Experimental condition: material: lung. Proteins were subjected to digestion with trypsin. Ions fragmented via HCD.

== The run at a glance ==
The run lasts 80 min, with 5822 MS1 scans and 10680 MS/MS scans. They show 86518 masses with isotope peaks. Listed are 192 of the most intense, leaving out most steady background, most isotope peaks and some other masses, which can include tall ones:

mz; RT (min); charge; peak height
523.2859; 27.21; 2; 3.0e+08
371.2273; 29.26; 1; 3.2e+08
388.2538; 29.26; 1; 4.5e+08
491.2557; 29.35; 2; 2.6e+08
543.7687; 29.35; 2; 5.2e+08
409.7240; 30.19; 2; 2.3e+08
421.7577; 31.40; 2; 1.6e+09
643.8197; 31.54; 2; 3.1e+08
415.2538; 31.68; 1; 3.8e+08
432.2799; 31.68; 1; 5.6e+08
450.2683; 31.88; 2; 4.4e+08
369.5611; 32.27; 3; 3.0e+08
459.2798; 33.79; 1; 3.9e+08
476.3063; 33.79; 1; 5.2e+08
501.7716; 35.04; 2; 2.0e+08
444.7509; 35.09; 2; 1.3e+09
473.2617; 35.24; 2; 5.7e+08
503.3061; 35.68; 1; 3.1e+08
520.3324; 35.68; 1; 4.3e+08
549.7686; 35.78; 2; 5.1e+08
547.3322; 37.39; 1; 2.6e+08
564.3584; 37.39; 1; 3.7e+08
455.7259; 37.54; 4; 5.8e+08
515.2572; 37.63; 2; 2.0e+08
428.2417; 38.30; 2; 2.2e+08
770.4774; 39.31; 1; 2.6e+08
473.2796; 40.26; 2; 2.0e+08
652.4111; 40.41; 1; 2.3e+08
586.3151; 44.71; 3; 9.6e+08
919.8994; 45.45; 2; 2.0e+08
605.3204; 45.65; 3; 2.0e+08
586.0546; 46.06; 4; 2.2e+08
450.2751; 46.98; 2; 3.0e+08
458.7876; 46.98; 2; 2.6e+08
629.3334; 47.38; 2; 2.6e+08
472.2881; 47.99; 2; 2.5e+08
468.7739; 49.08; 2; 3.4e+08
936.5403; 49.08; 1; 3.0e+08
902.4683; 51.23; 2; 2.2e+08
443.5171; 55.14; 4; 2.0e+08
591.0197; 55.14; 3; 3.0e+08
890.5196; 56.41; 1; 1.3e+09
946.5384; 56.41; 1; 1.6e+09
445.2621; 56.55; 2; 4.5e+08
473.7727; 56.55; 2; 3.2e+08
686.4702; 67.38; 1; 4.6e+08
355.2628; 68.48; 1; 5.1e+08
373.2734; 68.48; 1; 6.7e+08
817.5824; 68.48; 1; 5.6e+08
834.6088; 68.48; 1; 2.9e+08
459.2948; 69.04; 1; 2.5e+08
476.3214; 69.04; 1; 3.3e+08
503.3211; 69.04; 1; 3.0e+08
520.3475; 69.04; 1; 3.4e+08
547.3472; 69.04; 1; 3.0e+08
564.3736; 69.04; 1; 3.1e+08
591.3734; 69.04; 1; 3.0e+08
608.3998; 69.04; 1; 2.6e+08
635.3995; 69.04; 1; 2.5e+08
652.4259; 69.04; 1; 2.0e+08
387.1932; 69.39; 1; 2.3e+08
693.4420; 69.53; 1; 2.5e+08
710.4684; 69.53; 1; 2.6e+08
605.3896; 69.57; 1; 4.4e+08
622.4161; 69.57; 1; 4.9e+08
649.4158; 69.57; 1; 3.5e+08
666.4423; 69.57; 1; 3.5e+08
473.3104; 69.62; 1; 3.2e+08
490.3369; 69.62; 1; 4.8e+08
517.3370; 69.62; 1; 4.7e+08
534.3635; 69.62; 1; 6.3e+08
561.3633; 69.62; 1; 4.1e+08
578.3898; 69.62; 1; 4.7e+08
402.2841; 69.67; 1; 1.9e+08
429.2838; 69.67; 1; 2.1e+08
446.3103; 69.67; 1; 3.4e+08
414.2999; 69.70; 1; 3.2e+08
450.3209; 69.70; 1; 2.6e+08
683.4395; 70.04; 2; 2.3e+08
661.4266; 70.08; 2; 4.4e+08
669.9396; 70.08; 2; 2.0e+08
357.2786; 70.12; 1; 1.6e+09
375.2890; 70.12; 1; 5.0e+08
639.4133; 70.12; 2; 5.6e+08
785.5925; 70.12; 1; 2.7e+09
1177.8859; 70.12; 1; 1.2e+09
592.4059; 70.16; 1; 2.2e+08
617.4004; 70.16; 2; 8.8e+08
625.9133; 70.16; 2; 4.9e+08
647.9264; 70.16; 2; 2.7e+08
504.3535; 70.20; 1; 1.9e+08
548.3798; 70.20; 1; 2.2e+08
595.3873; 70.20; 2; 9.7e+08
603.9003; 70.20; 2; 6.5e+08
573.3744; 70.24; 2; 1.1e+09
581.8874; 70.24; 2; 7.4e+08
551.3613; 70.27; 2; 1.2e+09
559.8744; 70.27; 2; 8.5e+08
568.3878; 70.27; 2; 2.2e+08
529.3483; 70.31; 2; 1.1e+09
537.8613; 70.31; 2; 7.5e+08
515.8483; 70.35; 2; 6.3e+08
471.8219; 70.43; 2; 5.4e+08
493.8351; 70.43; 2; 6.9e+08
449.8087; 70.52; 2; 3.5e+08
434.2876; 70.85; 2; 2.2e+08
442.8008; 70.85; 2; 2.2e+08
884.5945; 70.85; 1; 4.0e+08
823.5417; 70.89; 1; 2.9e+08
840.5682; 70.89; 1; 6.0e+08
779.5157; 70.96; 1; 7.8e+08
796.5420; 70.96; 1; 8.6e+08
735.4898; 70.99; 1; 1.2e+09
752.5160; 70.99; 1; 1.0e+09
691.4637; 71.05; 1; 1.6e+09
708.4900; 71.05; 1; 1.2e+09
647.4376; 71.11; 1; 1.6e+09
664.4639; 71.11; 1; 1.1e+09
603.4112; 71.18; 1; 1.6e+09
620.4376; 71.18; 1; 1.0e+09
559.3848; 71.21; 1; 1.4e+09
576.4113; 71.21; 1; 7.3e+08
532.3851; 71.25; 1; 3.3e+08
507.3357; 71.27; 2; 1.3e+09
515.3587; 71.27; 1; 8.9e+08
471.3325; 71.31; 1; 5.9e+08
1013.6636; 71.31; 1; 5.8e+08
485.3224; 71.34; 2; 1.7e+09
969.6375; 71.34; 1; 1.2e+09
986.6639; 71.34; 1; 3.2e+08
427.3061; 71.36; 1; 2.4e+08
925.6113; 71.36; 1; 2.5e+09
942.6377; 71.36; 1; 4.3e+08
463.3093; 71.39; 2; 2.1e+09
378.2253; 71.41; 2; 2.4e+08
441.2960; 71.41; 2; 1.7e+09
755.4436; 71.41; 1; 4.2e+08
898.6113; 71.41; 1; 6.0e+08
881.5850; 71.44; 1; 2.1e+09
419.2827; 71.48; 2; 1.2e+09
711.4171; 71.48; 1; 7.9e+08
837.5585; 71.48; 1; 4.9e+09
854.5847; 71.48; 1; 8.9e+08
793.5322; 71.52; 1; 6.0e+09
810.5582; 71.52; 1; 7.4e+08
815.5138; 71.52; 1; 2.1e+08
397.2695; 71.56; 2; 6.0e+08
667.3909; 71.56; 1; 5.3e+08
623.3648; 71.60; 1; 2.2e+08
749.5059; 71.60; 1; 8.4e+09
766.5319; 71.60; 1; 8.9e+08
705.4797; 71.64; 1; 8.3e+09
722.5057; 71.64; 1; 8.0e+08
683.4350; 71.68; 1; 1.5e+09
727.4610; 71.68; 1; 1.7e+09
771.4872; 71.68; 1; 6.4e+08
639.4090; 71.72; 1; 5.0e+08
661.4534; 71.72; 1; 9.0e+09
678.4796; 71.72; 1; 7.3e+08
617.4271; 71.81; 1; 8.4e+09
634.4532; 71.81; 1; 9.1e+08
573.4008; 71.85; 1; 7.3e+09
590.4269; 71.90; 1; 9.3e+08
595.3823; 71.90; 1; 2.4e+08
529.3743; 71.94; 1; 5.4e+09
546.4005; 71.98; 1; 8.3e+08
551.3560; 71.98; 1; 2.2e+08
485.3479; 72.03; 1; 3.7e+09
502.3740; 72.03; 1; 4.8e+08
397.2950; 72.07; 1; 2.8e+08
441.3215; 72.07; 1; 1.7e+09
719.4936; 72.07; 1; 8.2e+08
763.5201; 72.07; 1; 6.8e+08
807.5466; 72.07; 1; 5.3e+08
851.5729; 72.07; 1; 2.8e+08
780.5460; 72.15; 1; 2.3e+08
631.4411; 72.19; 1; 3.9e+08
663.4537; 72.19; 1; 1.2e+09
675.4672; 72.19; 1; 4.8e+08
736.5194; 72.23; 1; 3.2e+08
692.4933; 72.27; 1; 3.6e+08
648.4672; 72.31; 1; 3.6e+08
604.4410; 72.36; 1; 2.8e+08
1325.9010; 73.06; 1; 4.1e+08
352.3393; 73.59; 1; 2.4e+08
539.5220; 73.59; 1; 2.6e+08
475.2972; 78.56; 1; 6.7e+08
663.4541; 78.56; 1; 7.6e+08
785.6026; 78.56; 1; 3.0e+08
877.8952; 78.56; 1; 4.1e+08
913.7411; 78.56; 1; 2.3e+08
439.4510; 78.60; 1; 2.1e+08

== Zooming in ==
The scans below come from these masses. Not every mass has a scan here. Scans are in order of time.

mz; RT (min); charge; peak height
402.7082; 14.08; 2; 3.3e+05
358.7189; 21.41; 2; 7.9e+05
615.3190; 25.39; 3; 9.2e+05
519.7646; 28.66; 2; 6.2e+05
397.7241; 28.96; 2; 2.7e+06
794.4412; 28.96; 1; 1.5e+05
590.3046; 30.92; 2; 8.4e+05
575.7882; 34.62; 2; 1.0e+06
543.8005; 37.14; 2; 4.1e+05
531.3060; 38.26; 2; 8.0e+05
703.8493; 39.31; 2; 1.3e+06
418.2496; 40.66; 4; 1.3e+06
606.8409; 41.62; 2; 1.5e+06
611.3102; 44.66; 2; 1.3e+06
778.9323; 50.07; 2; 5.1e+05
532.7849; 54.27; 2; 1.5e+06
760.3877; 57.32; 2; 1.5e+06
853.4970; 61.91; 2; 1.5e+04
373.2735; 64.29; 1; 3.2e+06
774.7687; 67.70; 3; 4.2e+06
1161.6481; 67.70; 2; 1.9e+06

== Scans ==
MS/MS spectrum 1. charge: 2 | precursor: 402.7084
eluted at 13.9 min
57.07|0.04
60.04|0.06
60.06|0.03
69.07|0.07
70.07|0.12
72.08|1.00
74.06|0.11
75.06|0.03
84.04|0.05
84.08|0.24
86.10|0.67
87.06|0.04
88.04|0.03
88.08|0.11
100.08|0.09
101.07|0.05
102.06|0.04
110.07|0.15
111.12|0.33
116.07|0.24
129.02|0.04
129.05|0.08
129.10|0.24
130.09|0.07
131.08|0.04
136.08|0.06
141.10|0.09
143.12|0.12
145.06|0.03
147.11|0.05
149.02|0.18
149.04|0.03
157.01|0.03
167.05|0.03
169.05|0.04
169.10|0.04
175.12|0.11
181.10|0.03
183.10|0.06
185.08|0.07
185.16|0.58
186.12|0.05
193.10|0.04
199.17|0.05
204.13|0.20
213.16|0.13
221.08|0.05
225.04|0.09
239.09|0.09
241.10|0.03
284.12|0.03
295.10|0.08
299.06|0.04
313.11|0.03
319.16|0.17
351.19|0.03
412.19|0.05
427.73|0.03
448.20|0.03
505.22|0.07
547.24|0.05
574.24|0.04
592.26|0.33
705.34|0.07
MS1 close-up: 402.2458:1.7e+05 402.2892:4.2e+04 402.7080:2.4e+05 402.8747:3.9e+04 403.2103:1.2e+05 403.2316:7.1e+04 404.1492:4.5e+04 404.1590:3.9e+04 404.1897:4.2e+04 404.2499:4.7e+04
Ions assigned: 147.11 y1, 319.16 y2, 448.20 y3, 505.22 y4, 592.26 y5, 705.34 y6, 213.16 b2, 129.10 y1-H2O, 130.09 y1-NH3, 574.24 y5-H2O, 185.16 a2, 145.06 int(SG), 60.04 imm(S), 72.08 imm(V), 84.04 imm(E-H2O), 84.08 imm(K-NH3), 86.10 imm(L/I), 102.06 imm(E)
Call: VLSGED[+57.0215]K [0.75]

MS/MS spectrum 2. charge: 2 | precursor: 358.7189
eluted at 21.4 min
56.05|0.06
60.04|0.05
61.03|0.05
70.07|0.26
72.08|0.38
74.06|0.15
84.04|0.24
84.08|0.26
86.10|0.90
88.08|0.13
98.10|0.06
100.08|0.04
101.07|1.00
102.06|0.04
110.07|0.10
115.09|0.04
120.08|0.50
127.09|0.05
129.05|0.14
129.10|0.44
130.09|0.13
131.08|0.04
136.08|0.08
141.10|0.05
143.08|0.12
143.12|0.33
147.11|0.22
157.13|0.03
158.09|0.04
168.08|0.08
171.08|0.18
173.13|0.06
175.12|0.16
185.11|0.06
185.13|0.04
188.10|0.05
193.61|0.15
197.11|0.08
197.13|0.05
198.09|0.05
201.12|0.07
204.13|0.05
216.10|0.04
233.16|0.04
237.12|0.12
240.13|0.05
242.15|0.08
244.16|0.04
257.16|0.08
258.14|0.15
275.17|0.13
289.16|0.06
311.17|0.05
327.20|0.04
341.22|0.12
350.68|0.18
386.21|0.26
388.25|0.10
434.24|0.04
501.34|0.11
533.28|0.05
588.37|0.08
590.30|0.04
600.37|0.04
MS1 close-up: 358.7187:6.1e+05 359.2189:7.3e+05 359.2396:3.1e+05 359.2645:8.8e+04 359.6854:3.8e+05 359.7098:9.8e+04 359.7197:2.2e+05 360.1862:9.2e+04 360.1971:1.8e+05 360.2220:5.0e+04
Ions assigned: 147.11 y1, 204.13 y2, 275.17 y3, 388.25 y4, 501.34 y5, 588.37 y6, 216.10 b2, 129.10 y1-H2O, 130.09 y1-NH3, 257.16 y3-H2O, 258.14 y3-NH3, 198.09 b2-H2O, 311.17 b3-H2O, 101.07 a1, 188.10 a2, 242.15 int(LAG), 60.04 imm(S), 84.08 imm(K-NH3), 86.10 imm(L/I)
Call: [+57.0215]-ASLLAGK [0.85]

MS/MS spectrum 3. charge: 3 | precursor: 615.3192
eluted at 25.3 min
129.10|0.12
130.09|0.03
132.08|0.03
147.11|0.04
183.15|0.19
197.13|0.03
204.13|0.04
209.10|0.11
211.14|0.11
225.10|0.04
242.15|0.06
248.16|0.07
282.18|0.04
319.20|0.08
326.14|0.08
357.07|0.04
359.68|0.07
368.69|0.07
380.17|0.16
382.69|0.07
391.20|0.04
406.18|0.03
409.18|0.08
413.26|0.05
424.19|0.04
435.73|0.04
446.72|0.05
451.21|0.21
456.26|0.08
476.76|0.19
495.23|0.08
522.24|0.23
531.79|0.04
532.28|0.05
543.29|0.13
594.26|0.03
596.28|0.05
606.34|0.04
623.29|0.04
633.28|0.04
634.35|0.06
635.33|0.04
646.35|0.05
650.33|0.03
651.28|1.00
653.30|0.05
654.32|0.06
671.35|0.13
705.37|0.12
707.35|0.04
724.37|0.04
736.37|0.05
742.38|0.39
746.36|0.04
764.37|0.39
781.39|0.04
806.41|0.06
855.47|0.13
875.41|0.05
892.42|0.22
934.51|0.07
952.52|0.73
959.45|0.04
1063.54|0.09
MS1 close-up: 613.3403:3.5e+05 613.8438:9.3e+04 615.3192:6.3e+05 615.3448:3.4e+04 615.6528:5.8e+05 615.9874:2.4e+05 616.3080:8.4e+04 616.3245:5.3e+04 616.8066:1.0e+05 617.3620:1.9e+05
Ions assigned: 147.11 y1, 248.16 y2, 319.20 y3, 456.26 y4, 543.29 y5, 671.35 y6, 742.38 y7, 855.47 y8, 952.52 y9, 476.76 y9^2+, 380.17 b3, 451.21 b4, 522.24 b5, 651.28 b6, 326.14 b6^2+, 764.37 b7, 382.69 b7^2+, 892.42 b8, 446.72 b8^2+, 129.10 y1-H2O, 130.09 y1-NH3, 654.32 y6-NH3, 724.37 y7-H2O, 934.51 y9-H2O, 1063.54 y10-NH3, 531.79 y10-H2O^2+, 532.28 y10-NH3^2+, 225.10 b2-H2O, 633.28 b6-H2O, 746.36 b7-H2O, 875.41 b8-NH3, 623.29 a6, 736.37 a7, 183.15 int(PL-CO), 209.10 int(HA), 211.14 int(PL), 242.15 int(IQ), 282.18 int(PLA), 409.18 int(HAAE), 424.19 int(AQSH)
Call: [+57.0215]-GQHAAEIQPLAQSHATK [0.70]

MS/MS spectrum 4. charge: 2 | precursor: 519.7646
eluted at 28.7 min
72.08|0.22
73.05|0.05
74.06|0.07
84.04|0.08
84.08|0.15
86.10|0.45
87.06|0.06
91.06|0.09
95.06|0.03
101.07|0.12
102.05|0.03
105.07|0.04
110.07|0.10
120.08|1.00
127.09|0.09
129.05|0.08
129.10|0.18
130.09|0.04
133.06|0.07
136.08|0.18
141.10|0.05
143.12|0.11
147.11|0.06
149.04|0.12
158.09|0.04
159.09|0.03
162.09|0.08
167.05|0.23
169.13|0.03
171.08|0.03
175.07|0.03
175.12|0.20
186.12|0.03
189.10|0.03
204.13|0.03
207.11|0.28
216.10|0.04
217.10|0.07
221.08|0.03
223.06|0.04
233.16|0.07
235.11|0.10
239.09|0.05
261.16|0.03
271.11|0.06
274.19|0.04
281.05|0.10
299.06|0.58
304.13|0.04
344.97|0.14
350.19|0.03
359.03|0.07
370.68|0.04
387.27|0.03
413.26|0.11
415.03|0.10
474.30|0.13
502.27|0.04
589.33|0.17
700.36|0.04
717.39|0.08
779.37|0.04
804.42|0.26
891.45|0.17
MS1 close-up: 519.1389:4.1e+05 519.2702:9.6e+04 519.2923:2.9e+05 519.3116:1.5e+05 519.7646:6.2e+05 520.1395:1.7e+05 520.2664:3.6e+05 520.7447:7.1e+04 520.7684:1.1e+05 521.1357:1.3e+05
Ions assigned: 175.12 y1, 274.19 y2, 387.27 y3, 474.30 y4, 589.33 y5, 717.39 y6, 804.42 y7, 891.45 y8, 235.11 b2, 158.09 y1-NH3, 700.36 y6-NH3, 350.19 y6-H2O^2+, 217.10 b2-H2O, 304.13 b3-H2O, 207.11 a2, 175.07 int(SS), 216.10 int(SQ), 72.08 imm(V), 84.04 imm(Q-NH3), 86.10 imm(L/I), 101.07 imm(Q), 120.08 imm(F)
Call: FSSQDSIVR [0.99]

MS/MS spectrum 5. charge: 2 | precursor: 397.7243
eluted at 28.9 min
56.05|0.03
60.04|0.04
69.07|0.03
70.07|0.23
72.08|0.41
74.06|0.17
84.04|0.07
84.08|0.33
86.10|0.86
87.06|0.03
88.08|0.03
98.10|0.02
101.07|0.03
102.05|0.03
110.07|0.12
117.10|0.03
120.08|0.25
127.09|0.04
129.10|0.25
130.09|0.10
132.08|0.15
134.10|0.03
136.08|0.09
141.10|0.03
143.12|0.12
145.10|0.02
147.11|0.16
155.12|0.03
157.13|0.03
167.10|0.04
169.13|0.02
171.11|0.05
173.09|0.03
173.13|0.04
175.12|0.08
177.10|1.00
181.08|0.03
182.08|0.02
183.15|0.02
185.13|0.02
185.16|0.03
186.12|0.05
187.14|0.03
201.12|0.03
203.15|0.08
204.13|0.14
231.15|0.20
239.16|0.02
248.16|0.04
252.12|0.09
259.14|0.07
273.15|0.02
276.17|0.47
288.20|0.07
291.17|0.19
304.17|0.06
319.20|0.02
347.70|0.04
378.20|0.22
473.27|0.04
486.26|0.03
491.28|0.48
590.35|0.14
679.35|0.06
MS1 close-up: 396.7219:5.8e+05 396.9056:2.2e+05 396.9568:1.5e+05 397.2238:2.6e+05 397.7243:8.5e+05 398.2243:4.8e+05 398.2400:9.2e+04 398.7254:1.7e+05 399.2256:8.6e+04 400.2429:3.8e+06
Ions assigned: 147.11 y1, 204.13 y2, 291.17 y3, 378.20 y4, 491.28 y5, 590.35 y6, 304.17 b2, 129.10 y1-H2O, 130.09 y1-NH3, 186.12 y2-H2O, 273.15 y3-H2O, 473.27 y5-H2O, 486.26 b4-H2O, 177.10 a1, 276.17 a2, 173.13 int(LS-CO), 201.12 int(LS), 60.04 imm(S), 72.08 imm(V), 84.08 imm(K-NH3), 86.10 imm(L/I), 120.08 imm(F)
Call: [+57.0215]-FVLSSGK [0.85]

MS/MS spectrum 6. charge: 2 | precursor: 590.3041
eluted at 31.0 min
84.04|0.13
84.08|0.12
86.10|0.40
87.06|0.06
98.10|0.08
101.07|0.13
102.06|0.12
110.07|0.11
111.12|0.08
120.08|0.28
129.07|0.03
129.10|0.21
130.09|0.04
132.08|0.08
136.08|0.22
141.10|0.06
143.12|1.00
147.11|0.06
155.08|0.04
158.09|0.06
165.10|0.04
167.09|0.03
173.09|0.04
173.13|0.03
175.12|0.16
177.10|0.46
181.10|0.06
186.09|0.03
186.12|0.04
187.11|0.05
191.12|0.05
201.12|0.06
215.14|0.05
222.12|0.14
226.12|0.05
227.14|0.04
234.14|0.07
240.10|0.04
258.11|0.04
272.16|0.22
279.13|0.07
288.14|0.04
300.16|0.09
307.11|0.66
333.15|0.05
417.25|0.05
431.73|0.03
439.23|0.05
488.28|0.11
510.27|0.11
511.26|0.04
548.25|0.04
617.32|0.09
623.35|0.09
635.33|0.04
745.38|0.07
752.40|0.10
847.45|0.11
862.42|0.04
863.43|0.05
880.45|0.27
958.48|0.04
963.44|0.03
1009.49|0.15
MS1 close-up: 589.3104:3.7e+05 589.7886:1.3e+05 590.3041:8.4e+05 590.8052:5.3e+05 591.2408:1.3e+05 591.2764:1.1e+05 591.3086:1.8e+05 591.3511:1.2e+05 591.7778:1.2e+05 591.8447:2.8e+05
Ions assigned: 175.12 y1, 439.23 y3, 510.27 y4, 623.35 y5, 752.40 y6, 880.45 y7, 1009.49 y8, 300.16 b2, 158.09 y1-NH3, 863.43 y7-NH3, 431.73 y7-H2O^2+, 143.12 a1, 272.16 a2, 155.08 int(AT-H2O), 173.09 int(AT), 240.10 int(EQ-H2O), 258.11 int(EQ), 84.04 imm(E-H2O), 86.10 imm(L/I), 101.07 imm(Q), 102.06 imm(E), 136.08 imm(Y)
Call: [+57.0215]-LEQEIATYR [0.85]

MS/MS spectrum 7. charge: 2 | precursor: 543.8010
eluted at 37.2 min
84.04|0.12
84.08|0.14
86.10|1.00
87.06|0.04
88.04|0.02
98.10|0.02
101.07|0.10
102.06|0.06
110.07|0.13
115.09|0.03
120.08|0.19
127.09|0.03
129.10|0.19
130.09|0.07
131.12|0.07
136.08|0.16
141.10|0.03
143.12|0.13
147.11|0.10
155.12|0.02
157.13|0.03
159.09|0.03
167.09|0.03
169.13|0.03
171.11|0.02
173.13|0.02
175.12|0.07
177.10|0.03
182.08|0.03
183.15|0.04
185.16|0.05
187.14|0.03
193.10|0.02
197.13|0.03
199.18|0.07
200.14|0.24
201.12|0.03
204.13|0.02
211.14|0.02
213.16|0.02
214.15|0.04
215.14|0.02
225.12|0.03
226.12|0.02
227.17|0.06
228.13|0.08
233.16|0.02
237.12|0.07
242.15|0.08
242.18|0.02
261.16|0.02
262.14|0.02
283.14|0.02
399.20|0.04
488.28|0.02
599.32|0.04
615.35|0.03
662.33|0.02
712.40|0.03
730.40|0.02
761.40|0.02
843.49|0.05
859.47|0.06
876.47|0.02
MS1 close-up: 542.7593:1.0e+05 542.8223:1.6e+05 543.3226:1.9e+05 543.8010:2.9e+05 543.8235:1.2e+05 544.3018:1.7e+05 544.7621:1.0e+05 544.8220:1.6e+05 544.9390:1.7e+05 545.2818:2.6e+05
Ions assigned: 147.11 y1, 262.14 y2, 399.20 y3, 599.32 y5, 712.40 y6, 859.47 y7, 228.13 b2, 488.28 b4, 129.10 y1-H2O, 130.09 y1-NH3, 87.06 a1, 200.14 a2, 173.13 int(IS-CO), 201.12 int(IS), 233.16 int(LF-CO), 261.16 int(LF), 84.08 imm(K-NH3), 86.10 imm(L/I), 88.04 imm(D), 110.07 imm(H), 120.08 imm(F)
Call: [+57.0215]-GLFISIHDK [0.70]

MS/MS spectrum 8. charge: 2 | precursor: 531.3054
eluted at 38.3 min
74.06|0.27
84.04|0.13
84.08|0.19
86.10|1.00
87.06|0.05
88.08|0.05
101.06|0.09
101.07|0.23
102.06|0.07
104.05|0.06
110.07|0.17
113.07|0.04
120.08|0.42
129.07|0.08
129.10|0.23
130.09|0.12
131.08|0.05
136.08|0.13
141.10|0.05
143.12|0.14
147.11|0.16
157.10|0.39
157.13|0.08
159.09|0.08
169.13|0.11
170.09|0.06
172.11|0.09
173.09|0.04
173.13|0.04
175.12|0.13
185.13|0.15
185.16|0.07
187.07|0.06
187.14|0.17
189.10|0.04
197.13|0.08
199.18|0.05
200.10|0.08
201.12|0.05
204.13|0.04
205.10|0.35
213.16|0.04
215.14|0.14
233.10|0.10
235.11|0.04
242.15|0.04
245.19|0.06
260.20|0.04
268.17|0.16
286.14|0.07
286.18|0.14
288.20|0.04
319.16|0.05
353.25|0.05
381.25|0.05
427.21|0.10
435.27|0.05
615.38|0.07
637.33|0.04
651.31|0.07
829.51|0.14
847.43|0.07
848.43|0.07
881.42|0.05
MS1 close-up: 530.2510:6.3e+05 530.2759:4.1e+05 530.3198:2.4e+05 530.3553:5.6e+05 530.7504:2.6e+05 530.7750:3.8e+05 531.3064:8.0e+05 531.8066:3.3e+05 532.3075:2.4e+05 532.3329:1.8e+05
Ions assigned: 147.11 y1, 260.20 y2, 615.38 y5, 829.51 y7, 233.10 b2, 129.10 y1-H2O, 130.09 y1-NH3, 74.06 a1, 205.10 a2, 84.04 imm(Q-NH3), 84.08 imm(K-NH3), 86.10 imm(L/I), 101.07 imm(Q), 104.05 imm(M)
Call: TMTIQQVIK [0.60]

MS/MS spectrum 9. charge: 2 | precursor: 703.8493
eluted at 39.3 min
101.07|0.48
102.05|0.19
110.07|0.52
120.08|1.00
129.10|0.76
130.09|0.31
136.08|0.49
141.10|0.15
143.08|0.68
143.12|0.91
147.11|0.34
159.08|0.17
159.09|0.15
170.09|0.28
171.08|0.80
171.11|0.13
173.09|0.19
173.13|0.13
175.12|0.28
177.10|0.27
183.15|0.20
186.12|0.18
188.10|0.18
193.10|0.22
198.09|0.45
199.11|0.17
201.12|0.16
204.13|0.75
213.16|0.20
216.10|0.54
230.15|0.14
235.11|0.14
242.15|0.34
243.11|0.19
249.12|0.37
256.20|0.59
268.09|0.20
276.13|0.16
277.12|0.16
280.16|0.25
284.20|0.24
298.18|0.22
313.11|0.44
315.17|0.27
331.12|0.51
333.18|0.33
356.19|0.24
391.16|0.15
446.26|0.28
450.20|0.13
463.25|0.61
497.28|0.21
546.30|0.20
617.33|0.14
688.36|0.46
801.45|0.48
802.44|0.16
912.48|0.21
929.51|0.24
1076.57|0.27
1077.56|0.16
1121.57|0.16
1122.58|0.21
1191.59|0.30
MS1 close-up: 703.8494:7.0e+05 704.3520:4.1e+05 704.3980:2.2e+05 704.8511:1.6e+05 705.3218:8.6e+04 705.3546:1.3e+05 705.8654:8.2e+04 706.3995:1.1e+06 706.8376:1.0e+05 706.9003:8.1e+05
Ions assigned: 147.11 y1, 204.13 y2, 333.18 y3, 446.26 y4, 688.36 y6, 801.45 y7, 929.51 y8, 1076.57 y9, 1191.59 y10, 216.10 b2, 331.12 b3, 129.10 y1-H2O, 130.09 y1-NH3, 186.12 y2-H2O, 315.17 y3-H2O, 912.48 y8-NH3, 198.09 b2-H2O, 313.11 b3-H2O, 188.10 a2, 356.19 int(QLN), 391.16 int(DFQ), 101.07 imm(Q), 102.05 imm(E), 120.08 imm(F)
Call: [+57.0215]-GTDFQLNQLEGK [0.70]

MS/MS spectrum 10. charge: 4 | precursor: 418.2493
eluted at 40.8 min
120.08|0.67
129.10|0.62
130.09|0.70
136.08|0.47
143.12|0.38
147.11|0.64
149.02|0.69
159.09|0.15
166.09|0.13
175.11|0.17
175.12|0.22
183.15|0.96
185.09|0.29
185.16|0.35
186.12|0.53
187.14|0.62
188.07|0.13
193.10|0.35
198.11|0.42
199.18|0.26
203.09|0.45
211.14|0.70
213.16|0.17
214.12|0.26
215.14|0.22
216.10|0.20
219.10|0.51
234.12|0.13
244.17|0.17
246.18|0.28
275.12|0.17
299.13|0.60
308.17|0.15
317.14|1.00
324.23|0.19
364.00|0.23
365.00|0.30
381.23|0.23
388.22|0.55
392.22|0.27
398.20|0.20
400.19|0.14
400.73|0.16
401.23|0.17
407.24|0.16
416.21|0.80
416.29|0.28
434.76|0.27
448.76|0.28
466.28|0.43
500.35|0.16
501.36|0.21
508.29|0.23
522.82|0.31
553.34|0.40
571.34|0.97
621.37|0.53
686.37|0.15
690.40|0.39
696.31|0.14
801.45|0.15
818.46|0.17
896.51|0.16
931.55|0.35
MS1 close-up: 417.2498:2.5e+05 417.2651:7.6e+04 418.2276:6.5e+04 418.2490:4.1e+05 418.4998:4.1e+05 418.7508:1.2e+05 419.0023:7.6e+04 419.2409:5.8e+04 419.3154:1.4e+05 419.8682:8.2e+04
Ions assigned: 147.11 y1, 246.18 y2, 416.29 y4, 553.34 y5, 690.40 y6, 818.46 y7, 931.55 y8, 466.28 y8^2+, 522.82 y9^2+, 571.34 y10^2+, 381.23 y10^3+, 317.14 b3, 416.21 b4, 129.10 y1-H2O, 130.09 y1-NH3, 401.23 y7-NH3^2+, 185.09 b2-H2O, 299.13 b3-H2O, 398.20 b4-H2O, 175.11 a2, 388.22 a4, 308.17 int(HGL), 324.23 int(LPL), 407.24 int(HGLV)
Call: TTNVLPLLQHHGLVK [0.99]

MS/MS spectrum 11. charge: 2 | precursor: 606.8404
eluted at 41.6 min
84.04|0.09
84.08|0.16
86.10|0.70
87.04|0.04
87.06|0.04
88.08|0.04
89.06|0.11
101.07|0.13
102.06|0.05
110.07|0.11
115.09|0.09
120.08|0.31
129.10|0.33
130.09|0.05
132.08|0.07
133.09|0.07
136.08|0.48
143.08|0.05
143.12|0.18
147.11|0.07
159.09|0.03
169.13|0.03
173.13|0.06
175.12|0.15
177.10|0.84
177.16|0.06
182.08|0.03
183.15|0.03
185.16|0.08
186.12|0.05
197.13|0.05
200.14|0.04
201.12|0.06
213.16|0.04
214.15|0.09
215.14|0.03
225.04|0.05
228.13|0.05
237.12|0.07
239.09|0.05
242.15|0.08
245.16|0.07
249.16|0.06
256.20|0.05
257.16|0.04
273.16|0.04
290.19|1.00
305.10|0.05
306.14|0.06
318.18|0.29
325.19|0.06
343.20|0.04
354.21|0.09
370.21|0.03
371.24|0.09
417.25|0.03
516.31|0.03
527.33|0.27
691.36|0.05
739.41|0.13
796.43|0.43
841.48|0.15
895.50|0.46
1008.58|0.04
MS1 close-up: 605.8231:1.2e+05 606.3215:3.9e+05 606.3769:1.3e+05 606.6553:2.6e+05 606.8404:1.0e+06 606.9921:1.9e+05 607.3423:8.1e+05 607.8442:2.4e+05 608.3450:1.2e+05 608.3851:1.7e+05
Ions assigned: 175.12 y1, 371.24 y3, 527.33 y5, 739.41 y7, 370.21 y7^2+, 796.43 y8, 895.50 y9, 1008.58 y10, 318.18 b2, 417.25 b3, 257.16 y2-NH3, 354.21 y3-NH3, 177.10 a1, 290.19 a2, 169.13 int(VP-CO), 185.16 int(LV-CO), 197.13 int(VP), 213.16 int(LV), 86.10 imm(L/I), 120.08 imm(F)
Call: [+57.0215]-FLVGPDGVPVR [0.85]

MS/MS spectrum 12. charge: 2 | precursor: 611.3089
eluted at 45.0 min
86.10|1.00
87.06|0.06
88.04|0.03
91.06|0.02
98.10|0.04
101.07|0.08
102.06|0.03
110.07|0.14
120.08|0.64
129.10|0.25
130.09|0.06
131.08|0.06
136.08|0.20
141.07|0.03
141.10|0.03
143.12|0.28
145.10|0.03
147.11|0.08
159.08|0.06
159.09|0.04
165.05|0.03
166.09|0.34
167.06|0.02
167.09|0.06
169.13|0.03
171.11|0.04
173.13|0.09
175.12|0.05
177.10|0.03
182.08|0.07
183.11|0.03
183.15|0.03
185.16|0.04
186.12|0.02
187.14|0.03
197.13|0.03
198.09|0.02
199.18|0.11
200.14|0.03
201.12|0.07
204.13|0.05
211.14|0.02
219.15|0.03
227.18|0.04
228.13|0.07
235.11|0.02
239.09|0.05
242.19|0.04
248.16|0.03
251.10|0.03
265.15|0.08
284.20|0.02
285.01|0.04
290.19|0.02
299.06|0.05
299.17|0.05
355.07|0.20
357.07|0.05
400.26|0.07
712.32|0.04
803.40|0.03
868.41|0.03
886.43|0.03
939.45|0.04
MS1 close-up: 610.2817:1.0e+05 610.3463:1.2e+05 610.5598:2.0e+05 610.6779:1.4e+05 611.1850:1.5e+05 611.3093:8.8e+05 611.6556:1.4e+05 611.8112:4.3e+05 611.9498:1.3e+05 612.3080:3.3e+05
Ions assigned: 166.09 y1, 265.15 y2, 159.08 b2, 886.43 b11, 141.07 b2-H2O, 198.09 b3-H2O, 712.32 b9-H2O, 868.41 b11-H2O, 939.45 b12-H2O, 131.08 a2, 228.13 int(AVG), 299.17 int(AAVG), 88.04 imm(D), 120.08 imm(F)
Call: GTGGVDTAAVGAVF [0.75]

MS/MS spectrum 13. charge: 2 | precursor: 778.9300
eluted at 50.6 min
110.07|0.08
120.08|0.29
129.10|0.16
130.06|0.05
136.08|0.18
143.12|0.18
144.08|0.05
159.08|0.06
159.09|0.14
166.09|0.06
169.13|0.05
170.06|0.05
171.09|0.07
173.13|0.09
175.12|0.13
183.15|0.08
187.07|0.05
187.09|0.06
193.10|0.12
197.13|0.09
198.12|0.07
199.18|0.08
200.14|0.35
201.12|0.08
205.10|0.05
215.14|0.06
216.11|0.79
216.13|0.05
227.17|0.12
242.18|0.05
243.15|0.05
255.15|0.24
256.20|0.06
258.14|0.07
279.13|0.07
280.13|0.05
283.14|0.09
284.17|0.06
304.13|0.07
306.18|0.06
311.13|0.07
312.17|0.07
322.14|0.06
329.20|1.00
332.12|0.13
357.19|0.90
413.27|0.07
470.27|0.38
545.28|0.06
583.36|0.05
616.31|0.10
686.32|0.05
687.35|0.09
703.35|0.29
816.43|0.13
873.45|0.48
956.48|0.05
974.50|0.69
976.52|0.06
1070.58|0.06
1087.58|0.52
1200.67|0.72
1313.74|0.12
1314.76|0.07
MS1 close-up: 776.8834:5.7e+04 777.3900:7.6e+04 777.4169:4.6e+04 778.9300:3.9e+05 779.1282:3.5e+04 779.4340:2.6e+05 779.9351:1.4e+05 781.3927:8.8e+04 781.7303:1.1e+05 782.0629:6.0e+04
Ions assigned: 175.12 y1, 545.28 y4, 616.31 y5, 703.35 y6, 816.43 y7, 873.45 y8, 974.50 y9, 1087.58 y10, 1200.67 y11, 357.19 b2, 470.27 b3, 583.36 b4, 686.32 y6-NH3, 216.11 a1, 329.20 a2, 159.08 int(TG), 173.13 int(IS-CO), 197.13 int(LT-H2O), 199.18 int(LL-CO), 201.12 int(IS), 215.14 int(LT), 227.17 int(LL), 258.14 int(GIS), 159.09 imm(W)
Call: [+57.0215]-WLLLTGISAQQNR [0.70]

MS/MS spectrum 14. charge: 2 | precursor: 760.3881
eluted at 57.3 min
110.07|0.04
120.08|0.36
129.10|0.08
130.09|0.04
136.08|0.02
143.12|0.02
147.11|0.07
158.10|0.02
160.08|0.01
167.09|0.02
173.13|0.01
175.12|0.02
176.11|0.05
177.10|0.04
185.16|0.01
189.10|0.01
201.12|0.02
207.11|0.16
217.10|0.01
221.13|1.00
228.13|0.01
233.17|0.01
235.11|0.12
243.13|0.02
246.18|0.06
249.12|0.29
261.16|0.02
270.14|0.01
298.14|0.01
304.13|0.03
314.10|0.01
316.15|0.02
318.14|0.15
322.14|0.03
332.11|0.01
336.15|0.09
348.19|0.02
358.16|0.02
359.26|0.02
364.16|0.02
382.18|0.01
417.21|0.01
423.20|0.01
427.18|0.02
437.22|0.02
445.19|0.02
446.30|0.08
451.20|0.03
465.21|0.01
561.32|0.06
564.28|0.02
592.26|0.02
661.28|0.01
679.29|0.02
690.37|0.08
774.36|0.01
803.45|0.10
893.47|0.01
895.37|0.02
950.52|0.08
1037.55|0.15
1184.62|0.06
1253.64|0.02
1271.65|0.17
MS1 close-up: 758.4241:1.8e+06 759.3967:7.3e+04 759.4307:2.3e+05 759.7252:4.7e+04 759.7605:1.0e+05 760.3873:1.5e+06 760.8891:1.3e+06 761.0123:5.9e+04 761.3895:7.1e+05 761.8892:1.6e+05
Ions assigned: 147.11 y1, 246.18 y2, 359.26 y3, 446.30 y4, 561.32 y5, 690.37 y6, 803.45 y7, 950.52 y8, 1037.55 y9, 1184.62 y10, 1271.65 y11, 249.12 b2, 336.15 b3, 129.10 y1-H2O, 130.09 y1-NH3, 1253.64 y11-H2O, 318.14 b3-H2O, 465.21 b4-H2O, 221.13 a2, 173.13 int(SL-CO), 201.12 int(SL), 207.11 int(FS-CO), 217.10 int(FS-H2O), 233.17 int(FL-CO), 235.11 int(FS), 243.13 int(LE), 261.16 int(FL), 298.14 int(DSL-H2O), 304.13 int(SFS-H2O), 314.10 int(EDS-H2O), 316.15 int(DSL), 322.14 int(SFS), 332.11 int(EDS), 348.19 int(SFL), 358.16 int(LED), 364.16 int(FSF-H2O), 382.18 int(FSF), 445.19 int(LEDS), 120.08 imm(F)
Call: TFSFSFLEDSLVK [0.99]

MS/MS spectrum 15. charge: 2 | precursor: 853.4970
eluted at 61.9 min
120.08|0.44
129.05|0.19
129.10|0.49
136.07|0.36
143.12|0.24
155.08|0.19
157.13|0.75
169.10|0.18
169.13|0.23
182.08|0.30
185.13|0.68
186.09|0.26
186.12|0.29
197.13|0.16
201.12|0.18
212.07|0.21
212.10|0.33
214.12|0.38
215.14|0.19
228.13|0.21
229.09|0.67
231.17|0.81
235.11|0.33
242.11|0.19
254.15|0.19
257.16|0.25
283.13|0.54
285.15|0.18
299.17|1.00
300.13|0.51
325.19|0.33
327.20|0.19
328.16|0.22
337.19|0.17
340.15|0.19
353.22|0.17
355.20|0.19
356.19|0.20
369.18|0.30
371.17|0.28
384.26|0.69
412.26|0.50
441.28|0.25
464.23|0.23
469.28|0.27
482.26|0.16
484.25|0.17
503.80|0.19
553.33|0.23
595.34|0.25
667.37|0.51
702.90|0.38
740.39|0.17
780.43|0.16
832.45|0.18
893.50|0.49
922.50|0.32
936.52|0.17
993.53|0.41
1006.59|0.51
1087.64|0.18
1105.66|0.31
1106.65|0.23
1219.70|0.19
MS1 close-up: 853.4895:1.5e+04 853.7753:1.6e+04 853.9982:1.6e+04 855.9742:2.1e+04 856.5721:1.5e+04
Ions assigned: 231.17 y2, 185.13 b2, 299.17 b4, 412.26 b5, 469.28 b6, 780.43 b9, 893.50 b10, 1006.59 b11, 1105.66 b12, 1219.70 b13, 1087.64 b12-H2O, 157.13 a2, 384.26 a5, 441.28 a6, 228.13 int(LGG), 254.15 int(GPV), 285.15 int(GGIG), 300.13 int(NNA), 325.19 int(GIGP), 327.20 int(LVN), 328.16 int(VNN), 369.18 int(GPVD), 371.17 int(NNAA)
Call: ALGGIGPVDLLVNNAALV [0.99]

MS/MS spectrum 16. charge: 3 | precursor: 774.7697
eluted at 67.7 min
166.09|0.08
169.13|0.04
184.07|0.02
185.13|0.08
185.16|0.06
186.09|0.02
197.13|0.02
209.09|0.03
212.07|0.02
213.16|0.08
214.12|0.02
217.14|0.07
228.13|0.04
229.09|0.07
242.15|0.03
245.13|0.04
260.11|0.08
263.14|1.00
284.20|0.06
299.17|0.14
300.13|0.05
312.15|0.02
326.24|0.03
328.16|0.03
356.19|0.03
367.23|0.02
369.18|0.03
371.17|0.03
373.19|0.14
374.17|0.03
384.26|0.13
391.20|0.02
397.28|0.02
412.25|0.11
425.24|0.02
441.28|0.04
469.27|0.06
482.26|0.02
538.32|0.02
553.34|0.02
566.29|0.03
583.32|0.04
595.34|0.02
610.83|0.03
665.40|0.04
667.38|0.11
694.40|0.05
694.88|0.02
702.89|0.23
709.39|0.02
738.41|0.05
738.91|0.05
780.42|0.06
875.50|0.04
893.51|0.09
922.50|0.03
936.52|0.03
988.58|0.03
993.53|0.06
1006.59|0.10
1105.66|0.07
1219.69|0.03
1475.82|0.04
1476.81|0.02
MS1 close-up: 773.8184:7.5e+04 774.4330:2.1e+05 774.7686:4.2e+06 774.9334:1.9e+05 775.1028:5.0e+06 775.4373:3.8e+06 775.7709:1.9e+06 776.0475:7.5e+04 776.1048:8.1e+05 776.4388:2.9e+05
Relative to scan 15, this peptide measures about 616.31 Da heavier. Shared peaks include scan 15's b4, b5, b6, b9, b10, b11, b12 and b13.
Ions assigned: 166.09 y1, 263.14 y2, 391.20 y3, 185.13 b2, 242.15 b3, 299.17 b4, 412.25 b5, 469.27 b6, 665.40 b8, 780.42 b9, 893.51 b10, 1006.59 b11, 1105.66 b12, 1219.69 b13, 1475.82 b16, 373.19 y3-H2O, 875.50 b10-H2O, 988.58 b11-H2O, 384.26 a5, 441.28 a6, 169.13 int(PV-CO), 185.16 int(LV-CO), 186.09 int(NA), 197.13 int(PV), 213.16 int(LV), 214.12 int(VN), 217.14 int(IM-CO), 228.13 int(LGG), 229.09 int(NN), 245.13 int(IM), 260.11 int(MQ), 284.20 int(ALV), 300.13 int(NNA), 312.15 int(PVD), 326.24 int(LLV), 328.16 int(VNN), 367.23 int(IGPV), 369.18 int(GPVD), 371.17 int(NNAA), 397.28 int(ALVI)
Call: ALGGIGPVDLLVNNAALVIMQPF [0.99]

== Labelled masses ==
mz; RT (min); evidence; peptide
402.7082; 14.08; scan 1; VLSGED[+57.0215]K (uncertain)
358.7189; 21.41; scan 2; [+57.0215]-ASLLAGK
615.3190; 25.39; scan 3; [+57.0215]-GQHAAEIQPLAQSHATK (uncertain)
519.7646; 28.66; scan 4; FSSQDSIVR
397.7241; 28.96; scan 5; [+57.0215]-FVLSSGK
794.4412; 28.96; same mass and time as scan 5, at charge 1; [+57.0215]-FVLSSGK
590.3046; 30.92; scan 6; [+57.0215]-LEQEIATYR
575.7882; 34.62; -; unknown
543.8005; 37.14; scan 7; [+57.0215]-GLFISIHDK (uncertain)
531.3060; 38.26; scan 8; TMTIQQVIK (uncertain)
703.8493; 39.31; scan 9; [+57.0215]-GTDFQLNQLEGK (uncertain)
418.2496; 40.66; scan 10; TTNVLPLLQHHGLVK
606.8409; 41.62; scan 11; [+57.0215]-FLVGPDGVPVR
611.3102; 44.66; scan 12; GTGGVDTAAVGAVF (uncertain)
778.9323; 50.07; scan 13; [+57.0215]-WLLLTGISAQQNR (uncertain)
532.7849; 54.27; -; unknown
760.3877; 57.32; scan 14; TFSFSFLEDSLVK
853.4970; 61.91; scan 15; ALGGIGPVDLLVNNAALV
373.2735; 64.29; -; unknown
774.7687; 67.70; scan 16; ALGGIGPVDLLVNNAALVIMQPF
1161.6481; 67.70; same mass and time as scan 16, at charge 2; ALGGIGPVDLLVNNAALVIMQPF